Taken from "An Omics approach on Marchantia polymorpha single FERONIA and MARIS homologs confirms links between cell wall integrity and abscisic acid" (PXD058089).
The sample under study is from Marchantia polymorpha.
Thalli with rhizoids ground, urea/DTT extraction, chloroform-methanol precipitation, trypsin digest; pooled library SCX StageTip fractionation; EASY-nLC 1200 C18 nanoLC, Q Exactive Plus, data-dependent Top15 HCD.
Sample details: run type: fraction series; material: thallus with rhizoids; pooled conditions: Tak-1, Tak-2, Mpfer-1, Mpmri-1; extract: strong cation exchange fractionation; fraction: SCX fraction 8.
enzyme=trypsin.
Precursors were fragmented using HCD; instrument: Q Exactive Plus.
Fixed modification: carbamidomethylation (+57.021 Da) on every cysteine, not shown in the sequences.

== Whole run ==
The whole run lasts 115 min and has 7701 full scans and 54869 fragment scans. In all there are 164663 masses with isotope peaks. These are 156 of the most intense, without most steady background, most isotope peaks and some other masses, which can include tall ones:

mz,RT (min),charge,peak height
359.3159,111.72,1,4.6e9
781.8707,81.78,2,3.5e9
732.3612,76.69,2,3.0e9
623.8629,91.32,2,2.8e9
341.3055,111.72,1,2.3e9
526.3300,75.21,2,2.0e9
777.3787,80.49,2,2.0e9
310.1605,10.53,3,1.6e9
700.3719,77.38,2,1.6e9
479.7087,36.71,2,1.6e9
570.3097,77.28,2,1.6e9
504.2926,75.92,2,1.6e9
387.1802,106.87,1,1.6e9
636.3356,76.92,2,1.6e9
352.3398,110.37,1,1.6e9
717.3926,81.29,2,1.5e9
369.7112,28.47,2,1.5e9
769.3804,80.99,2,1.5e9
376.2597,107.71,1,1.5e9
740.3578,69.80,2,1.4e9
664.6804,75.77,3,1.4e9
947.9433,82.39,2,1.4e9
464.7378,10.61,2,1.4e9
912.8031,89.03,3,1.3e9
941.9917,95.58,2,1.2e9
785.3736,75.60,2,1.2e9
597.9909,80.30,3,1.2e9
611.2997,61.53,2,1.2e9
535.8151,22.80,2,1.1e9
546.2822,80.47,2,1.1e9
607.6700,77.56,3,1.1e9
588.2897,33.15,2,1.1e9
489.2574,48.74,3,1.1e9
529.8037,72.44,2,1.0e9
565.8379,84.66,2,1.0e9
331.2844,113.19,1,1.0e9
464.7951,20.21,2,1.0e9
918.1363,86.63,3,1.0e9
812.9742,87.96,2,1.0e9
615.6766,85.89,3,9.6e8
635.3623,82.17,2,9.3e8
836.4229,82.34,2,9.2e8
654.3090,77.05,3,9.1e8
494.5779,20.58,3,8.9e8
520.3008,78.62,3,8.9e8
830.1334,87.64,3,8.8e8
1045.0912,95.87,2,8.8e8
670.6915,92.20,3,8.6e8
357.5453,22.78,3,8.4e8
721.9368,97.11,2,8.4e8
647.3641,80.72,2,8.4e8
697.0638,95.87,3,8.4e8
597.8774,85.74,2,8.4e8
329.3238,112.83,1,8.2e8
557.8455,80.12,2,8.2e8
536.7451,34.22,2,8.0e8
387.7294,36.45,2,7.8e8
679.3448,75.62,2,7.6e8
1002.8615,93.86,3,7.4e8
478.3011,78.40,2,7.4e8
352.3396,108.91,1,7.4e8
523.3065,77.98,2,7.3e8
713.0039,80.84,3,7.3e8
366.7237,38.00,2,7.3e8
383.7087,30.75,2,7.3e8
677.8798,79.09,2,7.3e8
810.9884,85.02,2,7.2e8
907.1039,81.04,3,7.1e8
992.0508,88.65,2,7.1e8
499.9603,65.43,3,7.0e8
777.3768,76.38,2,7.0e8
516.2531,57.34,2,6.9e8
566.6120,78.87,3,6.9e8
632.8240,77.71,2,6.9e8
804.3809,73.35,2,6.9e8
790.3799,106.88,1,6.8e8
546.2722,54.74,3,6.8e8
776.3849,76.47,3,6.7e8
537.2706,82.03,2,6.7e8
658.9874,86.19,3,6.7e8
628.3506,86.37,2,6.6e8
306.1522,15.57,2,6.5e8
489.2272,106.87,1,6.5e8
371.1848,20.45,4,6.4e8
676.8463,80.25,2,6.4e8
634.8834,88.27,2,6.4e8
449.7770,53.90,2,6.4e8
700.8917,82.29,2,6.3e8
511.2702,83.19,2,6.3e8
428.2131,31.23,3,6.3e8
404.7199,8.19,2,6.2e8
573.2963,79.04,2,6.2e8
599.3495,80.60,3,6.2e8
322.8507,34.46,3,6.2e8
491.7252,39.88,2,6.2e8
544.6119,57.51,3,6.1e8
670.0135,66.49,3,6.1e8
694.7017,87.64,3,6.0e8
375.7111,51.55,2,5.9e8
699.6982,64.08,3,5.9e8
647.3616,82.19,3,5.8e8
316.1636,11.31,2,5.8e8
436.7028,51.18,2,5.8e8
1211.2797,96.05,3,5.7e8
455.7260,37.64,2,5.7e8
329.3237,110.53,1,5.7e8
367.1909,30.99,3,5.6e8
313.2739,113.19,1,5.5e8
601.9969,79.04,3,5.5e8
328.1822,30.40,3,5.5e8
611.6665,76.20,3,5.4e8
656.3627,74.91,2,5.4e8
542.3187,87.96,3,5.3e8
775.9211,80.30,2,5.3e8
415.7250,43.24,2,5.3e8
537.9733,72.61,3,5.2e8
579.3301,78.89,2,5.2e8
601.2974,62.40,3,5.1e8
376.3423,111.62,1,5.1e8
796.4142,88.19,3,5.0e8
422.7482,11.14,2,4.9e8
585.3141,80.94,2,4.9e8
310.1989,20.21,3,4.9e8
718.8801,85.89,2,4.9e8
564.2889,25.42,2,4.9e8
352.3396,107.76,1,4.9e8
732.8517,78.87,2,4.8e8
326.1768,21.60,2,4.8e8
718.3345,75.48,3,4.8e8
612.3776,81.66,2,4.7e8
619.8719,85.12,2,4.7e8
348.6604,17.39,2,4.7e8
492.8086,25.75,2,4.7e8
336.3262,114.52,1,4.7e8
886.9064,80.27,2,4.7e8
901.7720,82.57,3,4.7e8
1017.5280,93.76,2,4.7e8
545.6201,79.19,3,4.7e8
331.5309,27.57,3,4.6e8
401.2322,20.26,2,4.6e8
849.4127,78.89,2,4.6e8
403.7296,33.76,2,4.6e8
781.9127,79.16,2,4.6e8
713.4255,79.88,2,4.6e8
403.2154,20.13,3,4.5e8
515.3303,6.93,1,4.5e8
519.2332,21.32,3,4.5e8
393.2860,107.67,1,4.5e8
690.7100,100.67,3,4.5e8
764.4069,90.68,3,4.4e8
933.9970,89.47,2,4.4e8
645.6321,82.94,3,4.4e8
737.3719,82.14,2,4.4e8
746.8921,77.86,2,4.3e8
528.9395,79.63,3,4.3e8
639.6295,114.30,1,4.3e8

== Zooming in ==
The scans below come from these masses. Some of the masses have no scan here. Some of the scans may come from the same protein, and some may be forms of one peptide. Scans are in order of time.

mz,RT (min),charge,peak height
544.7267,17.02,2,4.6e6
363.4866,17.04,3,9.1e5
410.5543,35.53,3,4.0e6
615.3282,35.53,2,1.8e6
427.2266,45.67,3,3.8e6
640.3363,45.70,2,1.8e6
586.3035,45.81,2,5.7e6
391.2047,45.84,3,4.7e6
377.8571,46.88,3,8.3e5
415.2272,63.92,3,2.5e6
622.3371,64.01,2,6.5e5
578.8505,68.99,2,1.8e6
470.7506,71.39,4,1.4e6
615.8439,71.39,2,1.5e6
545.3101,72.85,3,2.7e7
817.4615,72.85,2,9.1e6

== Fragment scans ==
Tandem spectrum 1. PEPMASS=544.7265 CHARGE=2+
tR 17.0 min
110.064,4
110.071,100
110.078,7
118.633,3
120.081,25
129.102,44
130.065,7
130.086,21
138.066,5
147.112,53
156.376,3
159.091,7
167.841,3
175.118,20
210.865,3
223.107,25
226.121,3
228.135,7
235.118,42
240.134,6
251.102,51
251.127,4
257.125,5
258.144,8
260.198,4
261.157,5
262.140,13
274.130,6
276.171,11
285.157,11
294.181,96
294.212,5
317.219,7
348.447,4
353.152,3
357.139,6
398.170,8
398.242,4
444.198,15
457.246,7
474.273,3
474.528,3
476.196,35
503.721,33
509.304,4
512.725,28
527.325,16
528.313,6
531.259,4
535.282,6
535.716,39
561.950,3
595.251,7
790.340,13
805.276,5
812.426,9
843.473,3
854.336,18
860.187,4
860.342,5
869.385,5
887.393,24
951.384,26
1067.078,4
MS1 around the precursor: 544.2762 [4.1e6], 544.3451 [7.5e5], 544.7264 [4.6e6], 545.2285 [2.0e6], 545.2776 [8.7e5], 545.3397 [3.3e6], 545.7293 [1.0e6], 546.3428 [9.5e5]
Peptide call: HPGSDM[+15.9949]WDK, 0.99
Fragment annotation: 110.07 [Imm-H], 129.10 [y1-H2O], 130.09 [y1-NH3], 147.11 [y1], 159.09 [Imm-W], 235.12 [b2], 262.14 [y2], 274.13 [b3-H2O], 357.14 [internal PGSD], 444.20 [y8-CH4SO²⁺], 476.20 [y8²⁺], 512.73 [precursor-CH4SO²⁺], 531.26 [y4-CH4SO], 535.72 [precursor-H2O²⁺], 595.25 [y4], 790.34 [y7-CH4SO], 854.34 [y7], 887.39 [y8-CH4SO], 951.38 [y8]

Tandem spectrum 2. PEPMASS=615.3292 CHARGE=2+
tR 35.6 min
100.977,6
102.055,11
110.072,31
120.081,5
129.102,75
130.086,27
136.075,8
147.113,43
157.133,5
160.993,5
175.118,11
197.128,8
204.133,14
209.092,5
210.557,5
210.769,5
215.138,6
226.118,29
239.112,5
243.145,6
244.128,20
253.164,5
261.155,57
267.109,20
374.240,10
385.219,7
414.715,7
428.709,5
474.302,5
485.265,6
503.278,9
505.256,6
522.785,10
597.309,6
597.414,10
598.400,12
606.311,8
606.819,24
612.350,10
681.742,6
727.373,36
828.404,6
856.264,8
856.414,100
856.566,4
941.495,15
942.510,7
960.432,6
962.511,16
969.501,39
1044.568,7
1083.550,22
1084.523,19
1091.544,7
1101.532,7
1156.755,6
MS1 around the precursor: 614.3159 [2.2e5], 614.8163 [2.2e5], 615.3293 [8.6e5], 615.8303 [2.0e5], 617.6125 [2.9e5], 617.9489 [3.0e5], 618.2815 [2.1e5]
Peptide call: LRDLNDEINK, 0.99
Fragment annotation: 102.06 [Imm-E], 129.10 [y1-H2O], 130.09 [y1-NH3], 147.11 [y1], 243.15 [y2-H2O], 244.13 [y2-NH3], 253.16 [b2-NH3], 261.16 [y2], 374.24 [y3], 385.22 [b3], 428.71 [b7²⁺], 503.28 [y4], 606.82 [precursor-NH3²⁺], 612.35 [b5], 727.37 [b6], 828.40 [y7-NH3], 856.41 [b7], 969.50 [b8], 1083.55 [b9]

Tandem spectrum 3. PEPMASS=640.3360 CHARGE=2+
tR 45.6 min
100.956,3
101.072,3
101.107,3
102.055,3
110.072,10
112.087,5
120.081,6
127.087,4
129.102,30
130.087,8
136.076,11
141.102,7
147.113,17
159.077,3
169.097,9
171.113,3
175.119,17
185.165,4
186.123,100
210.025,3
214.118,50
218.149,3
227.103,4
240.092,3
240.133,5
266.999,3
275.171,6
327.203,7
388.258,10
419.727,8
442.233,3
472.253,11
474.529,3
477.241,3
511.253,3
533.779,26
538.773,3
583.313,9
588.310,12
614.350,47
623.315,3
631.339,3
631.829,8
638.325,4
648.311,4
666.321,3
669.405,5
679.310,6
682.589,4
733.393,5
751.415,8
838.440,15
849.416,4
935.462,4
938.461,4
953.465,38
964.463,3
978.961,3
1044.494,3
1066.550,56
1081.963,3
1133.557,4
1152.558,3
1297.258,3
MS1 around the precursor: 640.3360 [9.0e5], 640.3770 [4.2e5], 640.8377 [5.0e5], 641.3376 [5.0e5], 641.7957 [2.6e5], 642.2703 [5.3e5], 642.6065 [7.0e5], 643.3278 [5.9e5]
Peptide call: NVLDSHPELGAK, 0.99
Fragment annotation: 101.11 [Imm-K], 102.06 [Imm-E], 110.07 [Imm-H], 129.10 [y1-H2O], 130.09 [y1-NH3], 147.11 [y1], 171.11 [internal LG], 186.12 [a2], 214.12 [b2], 218.15 [y2], 227.10 [internal PE], 275.17 [y3], 327.20 [b3], 388.26 [y4], 419.73 [y8²⁺], 442.23 [b4], 477.24 [y9²⁺], 511.25 [b5-H2O], 533.78 [y10²⁺], 583.31 [y11²⁺], 614.35 [y6], 638.33 [a6], 648.31 [b6-H2O], 666.32 [b6], 733.39 [y7-H2O], 751.42 [y7], 838.44 [y8], 935.46 [y9-H2O], 953.47 [y9], 1066.55 [y10], 1133.56 [b11]

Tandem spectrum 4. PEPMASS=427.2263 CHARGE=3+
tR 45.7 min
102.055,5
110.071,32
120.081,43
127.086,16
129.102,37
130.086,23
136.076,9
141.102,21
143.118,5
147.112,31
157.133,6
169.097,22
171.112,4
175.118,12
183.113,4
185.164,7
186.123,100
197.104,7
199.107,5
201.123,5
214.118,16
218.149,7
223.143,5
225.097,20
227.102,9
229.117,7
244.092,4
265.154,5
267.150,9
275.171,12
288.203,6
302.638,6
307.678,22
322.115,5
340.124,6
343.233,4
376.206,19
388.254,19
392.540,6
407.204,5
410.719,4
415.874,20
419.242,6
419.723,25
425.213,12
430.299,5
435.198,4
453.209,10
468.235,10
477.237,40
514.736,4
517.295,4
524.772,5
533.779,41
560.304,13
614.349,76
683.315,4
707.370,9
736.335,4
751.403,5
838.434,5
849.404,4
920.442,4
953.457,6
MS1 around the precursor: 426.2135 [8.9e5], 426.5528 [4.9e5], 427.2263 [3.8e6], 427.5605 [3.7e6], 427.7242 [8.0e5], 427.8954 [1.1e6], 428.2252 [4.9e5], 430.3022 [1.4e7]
The same neutral mass as scan 3, at another charge and at about the same time. Recurring here: scan 3's y4, y6, y7, y8, y8²⁺, y9, y9²⁺ and y10²⁺.
Peptide call: NVLDSHPELGAK, 0.99
Fragment annotation: 102.06 [Imm-E], 110.07 [Imm-H], 129.10 [y1-H2O], 130.09 [y1-NH3], 143.12 [internal LG-CO], 147.11 [y1], 171.11 [internal LG], 186.12 [a2], 197.10 [internal SH-CO], 199.11 [internal PE-CO], 201.12 [y2-NH3], 214.12 [b2], 218.15 [y2], 225.10 [internal SH], 227.10 [internal PE], 229.12 [internal LD], 275.17 [y3], 307.68 [y6²⁺], 322.12 [internal DSH-H2O], 340.12 [internal DSH], 376.21 [y7²⁺], 388.25 [y4], 410.72 [y8-H2O²⁺], 419.72 [y8²⁺], 453.21 [internal LDSH], 468.24 [y9-H2O²⁺], 477.24 [y9²⁺], 517.30 [y5], 524.77 [y10-H2O²⁺], 533.78 [y10²⁺], 614.35 [y6], 751.40 [y7], 838.43 [y8], 953.46 [y9]

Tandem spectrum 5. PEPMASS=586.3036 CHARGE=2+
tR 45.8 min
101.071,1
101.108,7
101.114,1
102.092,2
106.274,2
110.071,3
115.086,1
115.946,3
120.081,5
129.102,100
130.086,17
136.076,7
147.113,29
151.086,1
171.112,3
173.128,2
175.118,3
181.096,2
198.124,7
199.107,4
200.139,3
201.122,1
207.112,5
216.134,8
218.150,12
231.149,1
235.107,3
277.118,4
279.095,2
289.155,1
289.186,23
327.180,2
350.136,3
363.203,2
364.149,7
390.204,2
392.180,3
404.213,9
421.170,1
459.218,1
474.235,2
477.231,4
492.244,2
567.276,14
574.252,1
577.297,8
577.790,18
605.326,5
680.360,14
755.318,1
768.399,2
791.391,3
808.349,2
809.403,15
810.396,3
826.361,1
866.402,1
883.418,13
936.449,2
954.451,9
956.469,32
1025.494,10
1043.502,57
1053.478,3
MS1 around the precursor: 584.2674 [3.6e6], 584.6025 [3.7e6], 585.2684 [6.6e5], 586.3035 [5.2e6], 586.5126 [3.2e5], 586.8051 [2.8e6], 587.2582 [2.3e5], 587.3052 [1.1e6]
Peptide call: KSFELYDAAK, 0.99
Fragment annotation: 101.11 [a1], 120.08 [Imm-F], 129.10 [y1-H2O], 130.09 [y1-NH3], 136.08 [Imm-Y], 147.11 [y1], 198.12 [b2-H2O], 199.11 [b2-NH3], 200.14 [y2-H2O], 201.12 [y2-NH3], 207.11 [internal SF-CO], 216.13 [b2], 218.15 [y2], 235.11 [internal SF], 277.12 [internal FE], 279.10 [internal YD], 289.19 [y3], 350.14 [internal YDA], 363.20 [b3], 364.15 [internal SFE], 390.20 [internal FEL], 392.18 [internal LYD], 404.21 [y4], 421.17 [internal YDAA], 474.24 [b4-H2O], 477.23 [internal SFEL], 492.24 [b4], 567.28 [y5], 577.30 [precursor-H2O²⁺], 577.79 [precursor-NH3²⁺], 605.33 [b5], 680.36 [y6], 768.40 [b6], 791.39 [y7-H2O], 809.40 [y7], 883.42 [b7], 936.45 [b8-H2O], 954.45 [b8], 956.47 [y8], 1025.49 [b9], 1043.50 [y9]

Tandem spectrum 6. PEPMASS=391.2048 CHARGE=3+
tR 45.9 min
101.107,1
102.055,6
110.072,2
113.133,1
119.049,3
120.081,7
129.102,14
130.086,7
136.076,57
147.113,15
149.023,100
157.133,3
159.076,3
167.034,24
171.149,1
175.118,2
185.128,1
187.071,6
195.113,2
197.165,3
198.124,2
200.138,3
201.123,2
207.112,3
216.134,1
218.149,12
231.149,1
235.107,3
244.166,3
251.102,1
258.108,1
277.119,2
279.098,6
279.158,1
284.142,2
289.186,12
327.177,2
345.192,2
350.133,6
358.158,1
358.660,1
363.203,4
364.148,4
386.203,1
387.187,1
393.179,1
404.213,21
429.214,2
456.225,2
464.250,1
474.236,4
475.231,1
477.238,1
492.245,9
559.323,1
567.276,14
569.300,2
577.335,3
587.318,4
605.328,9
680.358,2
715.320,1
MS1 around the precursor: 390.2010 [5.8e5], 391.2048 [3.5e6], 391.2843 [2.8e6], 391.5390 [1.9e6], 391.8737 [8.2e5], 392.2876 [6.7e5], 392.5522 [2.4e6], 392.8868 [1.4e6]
Same neutral mass as scan 5, in a different charge state and at about the same time. Recurring here: that scan's b4, b5, y1, y2, y3, y4, y5 and y6.
Peptide call: KSFELYDAAK, 0.99
Fragment annotation: 101.11 [a1], 102.06 [Imm-E], 120.08 [Imm-F], 129.10 [y1-H2O], 130.09 [y1-NH3], 136.08 [Imm-Y], 147.11 [y1], 159.08 [internal DA-CO], 187.07 [internal DA], 198.12 [b2-H2O], 200.14 [y2-H2O], 201.12 [y2-NH3], 207.11 [internal SF-CO], 216.13 [b2], 218.15 [y2], 235.11 [internal SF], 251.10 [internal YD-CO], 258.11 [internal DAA], 277.12 [internal FE], 279.10 [internal YD], 284.14 [y5²⁺], 289.19 [y3], 345.19 [b3-H2O], 350.13 [internal YDA], 363.20 [b3], 364.15 [internal SFE], 386.20 [y4-H2O], 387.19 [y4-NH3], 404.21 [y4], 464.25 [a4], 474.24 [b4-H2O], 492.25 [b4], 567.28 [y5], 577.34 [a5], 587.32 [b5-H2O], 605.33 [b5], 680.36 [y6]

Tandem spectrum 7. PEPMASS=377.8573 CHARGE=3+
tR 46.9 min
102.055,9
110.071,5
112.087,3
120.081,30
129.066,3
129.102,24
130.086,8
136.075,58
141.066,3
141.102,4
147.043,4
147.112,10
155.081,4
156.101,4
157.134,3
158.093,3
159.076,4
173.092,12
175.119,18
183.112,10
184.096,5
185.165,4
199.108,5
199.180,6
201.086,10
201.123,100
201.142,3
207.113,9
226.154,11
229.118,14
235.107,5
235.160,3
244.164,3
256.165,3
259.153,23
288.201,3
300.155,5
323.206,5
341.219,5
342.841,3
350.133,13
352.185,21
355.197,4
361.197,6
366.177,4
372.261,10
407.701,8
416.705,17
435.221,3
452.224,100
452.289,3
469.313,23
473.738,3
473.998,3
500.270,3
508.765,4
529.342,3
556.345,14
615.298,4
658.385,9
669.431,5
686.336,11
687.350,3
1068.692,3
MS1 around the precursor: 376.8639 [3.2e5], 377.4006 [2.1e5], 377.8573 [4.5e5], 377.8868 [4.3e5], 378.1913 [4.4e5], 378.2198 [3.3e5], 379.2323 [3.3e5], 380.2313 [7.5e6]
Peptide call: DLAEADRWR, 0.99
Fragment annotation: 102.06 [Imm-E], 112.09 [Imm-R-NH3], 158.09 [y1-NH3], 173.09 [internal AE-CO], 175.12 [y1], 201.09 [internal AE], 201.12 [a2], 229.12 [b2], 259.15 [y3²⁺], 300.16 [b3], 352.19 [y5²⁺], 361.20 [y2], 407.70 [y6-H2O²⁺], 416.71 [y6²⁺], 452.22 [y7²⁺], 500.27 [y3-NH3], 508.77 [y8²⁺], 615.30 [y4-NH3], 686.34 [y5-NH3]
Probably co-isolated: YADLLSPPKK/3 at m/z 377.89, with 147.11 [y1], 235.11 [b2], 350.13 [b3], 372.26 [y3], 469.31 [y4], 556.35 [y5], 669.43 [y6]

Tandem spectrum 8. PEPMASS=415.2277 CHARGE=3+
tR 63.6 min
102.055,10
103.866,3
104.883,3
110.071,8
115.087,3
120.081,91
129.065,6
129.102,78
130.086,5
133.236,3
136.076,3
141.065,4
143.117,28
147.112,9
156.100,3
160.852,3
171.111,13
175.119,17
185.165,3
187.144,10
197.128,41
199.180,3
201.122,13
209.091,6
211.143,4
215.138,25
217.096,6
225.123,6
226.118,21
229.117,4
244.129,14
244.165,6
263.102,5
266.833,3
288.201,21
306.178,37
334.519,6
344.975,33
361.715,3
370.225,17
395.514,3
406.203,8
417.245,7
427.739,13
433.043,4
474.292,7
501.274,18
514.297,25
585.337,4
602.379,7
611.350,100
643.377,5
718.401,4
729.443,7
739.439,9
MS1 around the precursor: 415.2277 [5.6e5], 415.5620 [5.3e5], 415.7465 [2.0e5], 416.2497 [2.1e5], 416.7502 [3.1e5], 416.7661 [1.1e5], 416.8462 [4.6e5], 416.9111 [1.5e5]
Peptide call: ELFDKPPELR, 0.99
Fragment annotation: 102.06 [a1], 120.08 [Imm-F], 175.12 [y1], 215.14 [a2], 225.12 [b2-H2O], 244.13 [internal DK], 263.10 [internal FD], 288.20 [y2], 306.18 [y5²⁺], 334.52 [y8³⁺], 361.72 [y6-NH3²⁺], 370.23 [y6²⁺], 417.25 [y3], 427.74 [y7²⁺], 501.27 [y8²⁺], 514.30 [y4], 611.35 [y5], 739.44 [y6]

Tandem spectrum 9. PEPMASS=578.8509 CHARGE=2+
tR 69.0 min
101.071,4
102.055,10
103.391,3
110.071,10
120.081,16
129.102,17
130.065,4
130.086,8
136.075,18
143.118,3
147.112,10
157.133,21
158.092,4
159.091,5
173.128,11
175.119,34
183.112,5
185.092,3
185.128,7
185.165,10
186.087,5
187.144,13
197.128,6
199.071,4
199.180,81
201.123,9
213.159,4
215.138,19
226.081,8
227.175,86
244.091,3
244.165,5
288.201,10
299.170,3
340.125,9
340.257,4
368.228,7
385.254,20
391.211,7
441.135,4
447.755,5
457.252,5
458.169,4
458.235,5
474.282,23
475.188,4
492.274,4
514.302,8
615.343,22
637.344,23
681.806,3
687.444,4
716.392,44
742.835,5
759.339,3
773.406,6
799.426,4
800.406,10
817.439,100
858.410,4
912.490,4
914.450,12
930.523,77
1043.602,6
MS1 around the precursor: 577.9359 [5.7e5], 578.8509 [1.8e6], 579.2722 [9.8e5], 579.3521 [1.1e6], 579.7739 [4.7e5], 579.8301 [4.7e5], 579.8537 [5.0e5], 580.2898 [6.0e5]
Peptide call: LLITTTEPIR, 0.99
Fragment annotation: 102.06 [Imm-E], 158.09 [y1-NH3], 175.12 [y1], 187.14 [internal IT-CO], 197.13 [internal IT-H2O], 199.18 [a2], 215.14 [internal IT], 227.18 [b2], 288.20 [y2], 299.17 [y5-H2O²⁺], 340.26 [b3], 368.23 [y3-NH3], 385.25 [y3], 457.25 [y8-NH3²⁺], 514.30 [y4], 615.34 [y5], 716.39 [y6], 799.43 [y7-H2O], 800.41 [y7-NH3], 817.44 [y7], 930.52 [y8], 1043.60 [y9]

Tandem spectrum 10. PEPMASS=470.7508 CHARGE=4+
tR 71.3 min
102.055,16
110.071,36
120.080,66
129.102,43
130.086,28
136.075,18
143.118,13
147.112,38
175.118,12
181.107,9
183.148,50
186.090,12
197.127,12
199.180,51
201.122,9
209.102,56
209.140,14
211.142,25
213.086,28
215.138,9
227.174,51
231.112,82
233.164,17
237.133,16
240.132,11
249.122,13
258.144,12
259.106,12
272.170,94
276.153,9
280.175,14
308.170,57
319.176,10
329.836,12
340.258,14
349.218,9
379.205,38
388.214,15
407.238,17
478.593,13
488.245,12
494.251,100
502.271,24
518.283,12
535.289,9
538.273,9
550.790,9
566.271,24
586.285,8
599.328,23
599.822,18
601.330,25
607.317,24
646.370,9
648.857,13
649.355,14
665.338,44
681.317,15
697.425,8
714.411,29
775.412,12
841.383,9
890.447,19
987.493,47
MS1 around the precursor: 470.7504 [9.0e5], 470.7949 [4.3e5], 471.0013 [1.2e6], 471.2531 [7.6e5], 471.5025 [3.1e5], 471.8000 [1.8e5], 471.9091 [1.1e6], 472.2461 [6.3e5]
Peptide call: EFVAHVPLPDEKEIEK, 0.99
Fragment annotation: 102.06 [a1], 110.07 [Imm-H], 120.08 [Imm-F], 129.10 [y1-H2O], 130.09 [y1-NH3], 147.11 [y1], 181.11 [internal AH-CO], 183.15 [internal PL-CO], 197.13 [internal VP], 209.10 [internal AH], 209.14 [internal HV-CO], 211.14 [internal PL], 213.09 [internal PD], 237.13 [internal HV], 249.12 [a2], 258.14 [y2-H2O], 259.11 [b2-H2O], 276.15 [y2], 308.17 [internal VAH], 329.84 [y8³⁺], 379.21 [y6-H2O²⁺], 388.21 [y6²⁺], 407.24 [internal VAHV], 478.59 [y12³⁺], 494.25 [y8²⁺], 502.27 [y13³⁺], 518.28 [y4], 535.29 [y14³⁺], 550.79 [y9²⁺], 566.27 [b5-H2O], 599.33 [y10²⁺], 646.37 [y5], 648.86 [y11²⁺], 649.36 [y11²⁺ M+1], 665.34 [b6-H2O], 775.41 [y6], 890.45 [y7], 987.49 [y8]
Probably co-isolated: LLILTDPR/2 at m/z 470.80, with 175.12 [y1], 227.17 [b2], 272.17 [y2], 340.26 [b3], 488.25 [y4], 601.33 [y5], 714.41 [y6]

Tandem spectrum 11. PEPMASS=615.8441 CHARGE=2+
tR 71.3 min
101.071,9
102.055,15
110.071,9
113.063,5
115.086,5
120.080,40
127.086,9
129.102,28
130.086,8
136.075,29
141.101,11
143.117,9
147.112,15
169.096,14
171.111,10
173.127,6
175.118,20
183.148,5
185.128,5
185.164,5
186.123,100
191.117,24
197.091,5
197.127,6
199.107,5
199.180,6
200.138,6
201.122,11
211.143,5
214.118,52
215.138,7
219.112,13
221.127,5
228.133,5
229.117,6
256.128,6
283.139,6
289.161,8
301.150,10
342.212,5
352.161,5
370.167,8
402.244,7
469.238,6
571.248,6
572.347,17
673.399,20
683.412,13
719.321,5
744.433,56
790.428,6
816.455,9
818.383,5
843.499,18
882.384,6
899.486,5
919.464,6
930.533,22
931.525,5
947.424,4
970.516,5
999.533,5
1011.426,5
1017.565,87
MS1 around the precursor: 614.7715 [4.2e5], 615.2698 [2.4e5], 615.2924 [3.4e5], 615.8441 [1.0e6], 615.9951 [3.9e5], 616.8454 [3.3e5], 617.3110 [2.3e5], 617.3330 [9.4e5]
Peptide call: NVSSVATGILGGR, 0.99
Fragment annotation: 143.12 [internal VA-CO], 171.11 [internal VA], 175.12 [y1], 186.12 [a2], 197.09 [b2-NH3], 214.12 [b2], 228.13 [internal LGG], 283.14 [b3-H2O], 289.16 [y3], 301.15 [b3], 370.17 [b4-H2O], 402.24 [y4], 469.24 [b5-H2O], 572.35 [y6], 673.40 [y7], 744.43 [y8], 843.50 [y9], 930.53 [y10], 999.53 [b11], 1017.57 [y11]

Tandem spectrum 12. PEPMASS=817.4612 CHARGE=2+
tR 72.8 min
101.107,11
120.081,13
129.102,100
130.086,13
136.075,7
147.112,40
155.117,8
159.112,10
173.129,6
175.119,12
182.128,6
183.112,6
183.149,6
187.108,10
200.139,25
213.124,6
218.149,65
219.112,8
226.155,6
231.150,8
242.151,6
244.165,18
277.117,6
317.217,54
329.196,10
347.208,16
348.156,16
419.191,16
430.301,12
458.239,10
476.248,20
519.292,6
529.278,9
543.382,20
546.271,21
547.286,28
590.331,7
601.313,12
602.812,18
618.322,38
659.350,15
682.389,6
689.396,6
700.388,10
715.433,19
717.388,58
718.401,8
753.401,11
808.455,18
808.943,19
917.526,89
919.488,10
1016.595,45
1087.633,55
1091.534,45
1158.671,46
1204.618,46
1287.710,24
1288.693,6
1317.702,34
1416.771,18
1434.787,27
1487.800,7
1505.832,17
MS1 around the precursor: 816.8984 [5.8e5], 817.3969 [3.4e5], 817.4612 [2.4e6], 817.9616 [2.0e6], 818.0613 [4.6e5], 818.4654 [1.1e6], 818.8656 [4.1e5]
Peptide call: KAFEAAVTTGDLIVAK, 0.99
Fragment annotation: 101.11 [a1], 120.08 [Imm-F], 129.10 [y1-H2O], 130.09 [y1-NH3], 147.11 [y1], 182.13 [b2-H2O], 183.11 [b2-NH3], 200.14 [b2], 218.15 [y2], 219.11 [internal AF], 242.15 [internal AAV], 277.12 [internal FE], 317.22 [y3], 329.20 [b3-H2O], 347.21 [b3], 348.16 [internal AFE], 419.19 [internal AFEA], 430.30 [y4], 458.24 [b4-H2O], 476.25 [b4], 519.29 [a5], 529.28 [b5-H2O], 543.38 [y5], 546.27 [b11²⁺], 547.29 [b5], 590.33 [a6], 602.81 [b12²⁺], 618.32 [b6], 659.35 [b13²⁺], 689.40 [a7], 715.43 [y7], 717.39 [b7], 808.46 [precursor-H2O²⁺], 808.94 [precursor-NH3²⁺], 917.53 [y9], 919.49 [b9], 1016.60 [y10], 1087.63 [y11], 1091.53 [b11], 1158.67 [y12], 1204.62 [b12], 1287.71 [y13], 1317.70 [b13], 1416.77 [b14], 1434.79 [y14], 1487.80 [b15]

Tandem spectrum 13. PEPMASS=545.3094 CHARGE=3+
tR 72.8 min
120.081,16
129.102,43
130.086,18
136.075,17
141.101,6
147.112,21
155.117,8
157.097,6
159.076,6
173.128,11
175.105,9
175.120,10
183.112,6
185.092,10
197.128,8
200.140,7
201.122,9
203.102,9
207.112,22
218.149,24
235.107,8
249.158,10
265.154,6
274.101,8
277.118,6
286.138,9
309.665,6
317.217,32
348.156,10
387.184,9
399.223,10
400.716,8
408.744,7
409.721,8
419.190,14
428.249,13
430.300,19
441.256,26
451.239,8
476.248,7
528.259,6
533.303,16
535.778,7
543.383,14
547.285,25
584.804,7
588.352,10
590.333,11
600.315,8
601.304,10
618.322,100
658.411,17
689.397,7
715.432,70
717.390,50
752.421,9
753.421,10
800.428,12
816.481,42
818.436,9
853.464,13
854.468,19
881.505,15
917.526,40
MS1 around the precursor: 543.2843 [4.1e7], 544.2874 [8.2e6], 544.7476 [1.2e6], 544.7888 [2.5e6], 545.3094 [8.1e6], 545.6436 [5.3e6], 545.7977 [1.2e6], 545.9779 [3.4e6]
Same neutral mass as scan 12, at another charge and at about the same time. Recurring here: scan 12's b7, y1, y2, y3, y4, y5, y7 and y9.
Peptide call: KAFEAAVTTGDLIVAK, 0.99
Fragment annotation: 120.08 [Imm-F], 129.10 [y1-H2O], 130.09 [y1-NH3], 147.11 [y1], 159.08 [internal TG], 183.11 [b2-NH3], 185.09 [internal TT-H2O], 200.14 [b2], 201.12 [y2-NH3], 203.10 [internal TT], 218.15 [y2], 274.10 [internal TGD], 277.12 [internal FE], 286.14 [internal GDL], 309.67 [b6²⁺], 317.22 [y3], 348.16 [internal AFE], 387.18 [internal TGDL], 399.22 [internal GDLI], 400.72 [b8-H2O²⁺], 408.74 [y8²⁺], 409.72 [b8²⁺], 419.19 [internal AFEA], 430.30 [y4], 451.24 [b9-H2O²⁺], 476.25 [b4], 543.38 [y5], 547.29 [b5], 600.32 [b6-H2O], 618.32 [b6], 658.41 [y6], 689.40 [a7], 715.43 [y7], 717.39 [b7], 800.43 [b8-H2O], 816.48 [y8], 818.44 [b8], 917.53 [y9]

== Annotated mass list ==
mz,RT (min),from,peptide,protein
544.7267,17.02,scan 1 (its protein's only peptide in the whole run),HPGSDM[+15.9949]WDK,NADH dehydrogenase [ubiquinone] 1 alpha subcomplex subunit 1 (A0AAF6BAN9) (rests on one peptide)
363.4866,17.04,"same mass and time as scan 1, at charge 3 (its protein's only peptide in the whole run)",HPGSDM[+15.9949]WDK,NADH dehydrogenase [ubiquinone] 1 alpha subcomplex subunit 1 (A0AAF6BAN9) (rests on one peptide)
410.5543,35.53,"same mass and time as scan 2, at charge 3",LRDLNDEINK,Uncharacterized protein (A0A176VJ06)
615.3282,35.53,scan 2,LRDLNDEINK,Uncharacterized protein (A0A176VJ06)
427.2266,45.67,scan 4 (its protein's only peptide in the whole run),NVLDSHPELGAK,Diacylglycerol kinase (A0AAF6AV93) (rests on one peptide)
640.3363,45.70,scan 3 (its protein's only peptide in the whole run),NVLDSHPELGAK,Diacylglycerol kinase (A0AAF6AV93) (rests on one peptide)
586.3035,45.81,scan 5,KSFELYDAAK,Uncharacterized protein (A0A176WQK3)
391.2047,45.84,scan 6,KSFELYDAAK,Uncharacterized protein (A0A176WQK3)
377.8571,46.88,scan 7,DLAEADRWR,Uncharacterized protein (A0A176VJ06)
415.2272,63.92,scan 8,ELFDKPPELR,Uncharacterized protein (A0A176VJ06)
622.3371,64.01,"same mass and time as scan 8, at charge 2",ELFDKPPELR,Uncharacterized protein (A0A176VJ06)
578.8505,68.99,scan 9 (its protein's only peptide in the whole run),LLITTTEPIR,Malectin-like domain-containing protein (A0A176WG82) (rests on one peptide)
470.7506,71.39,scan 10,EFVAHVPLPDEKEIEK,Uncharacterized protein (A0A176VJ06)
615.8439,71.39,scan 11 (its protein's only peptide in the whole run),NVSSVATGILGGR,Uncharacterized protein (A0A176WQP8) (rests on one peptide)
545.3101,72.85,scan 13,KAFEAAVTTGDLIVAK,Uncharacterized protein (A0A176WQK3)
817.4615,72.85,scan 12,KAFEAAVTTGDLIVAK,Uncharacterized protein (A0A176WQK3)

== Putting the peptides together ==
- Scans 2, 7, 8 and 10: 4 peptides of Uncharacterized protein (AXG93_3256s1410, A0A176VJ06). These scans cover residues 39-47, 71-80, 139-148 and 244-259 of its 305 residues.
- Scans 5, 6, 12 and 13: 2 peptides of Uncharacterized protein (AXG93_2587s1230, A0A176WQK3). These scans cover residues 41-56 and 67-76 of its 83 residues.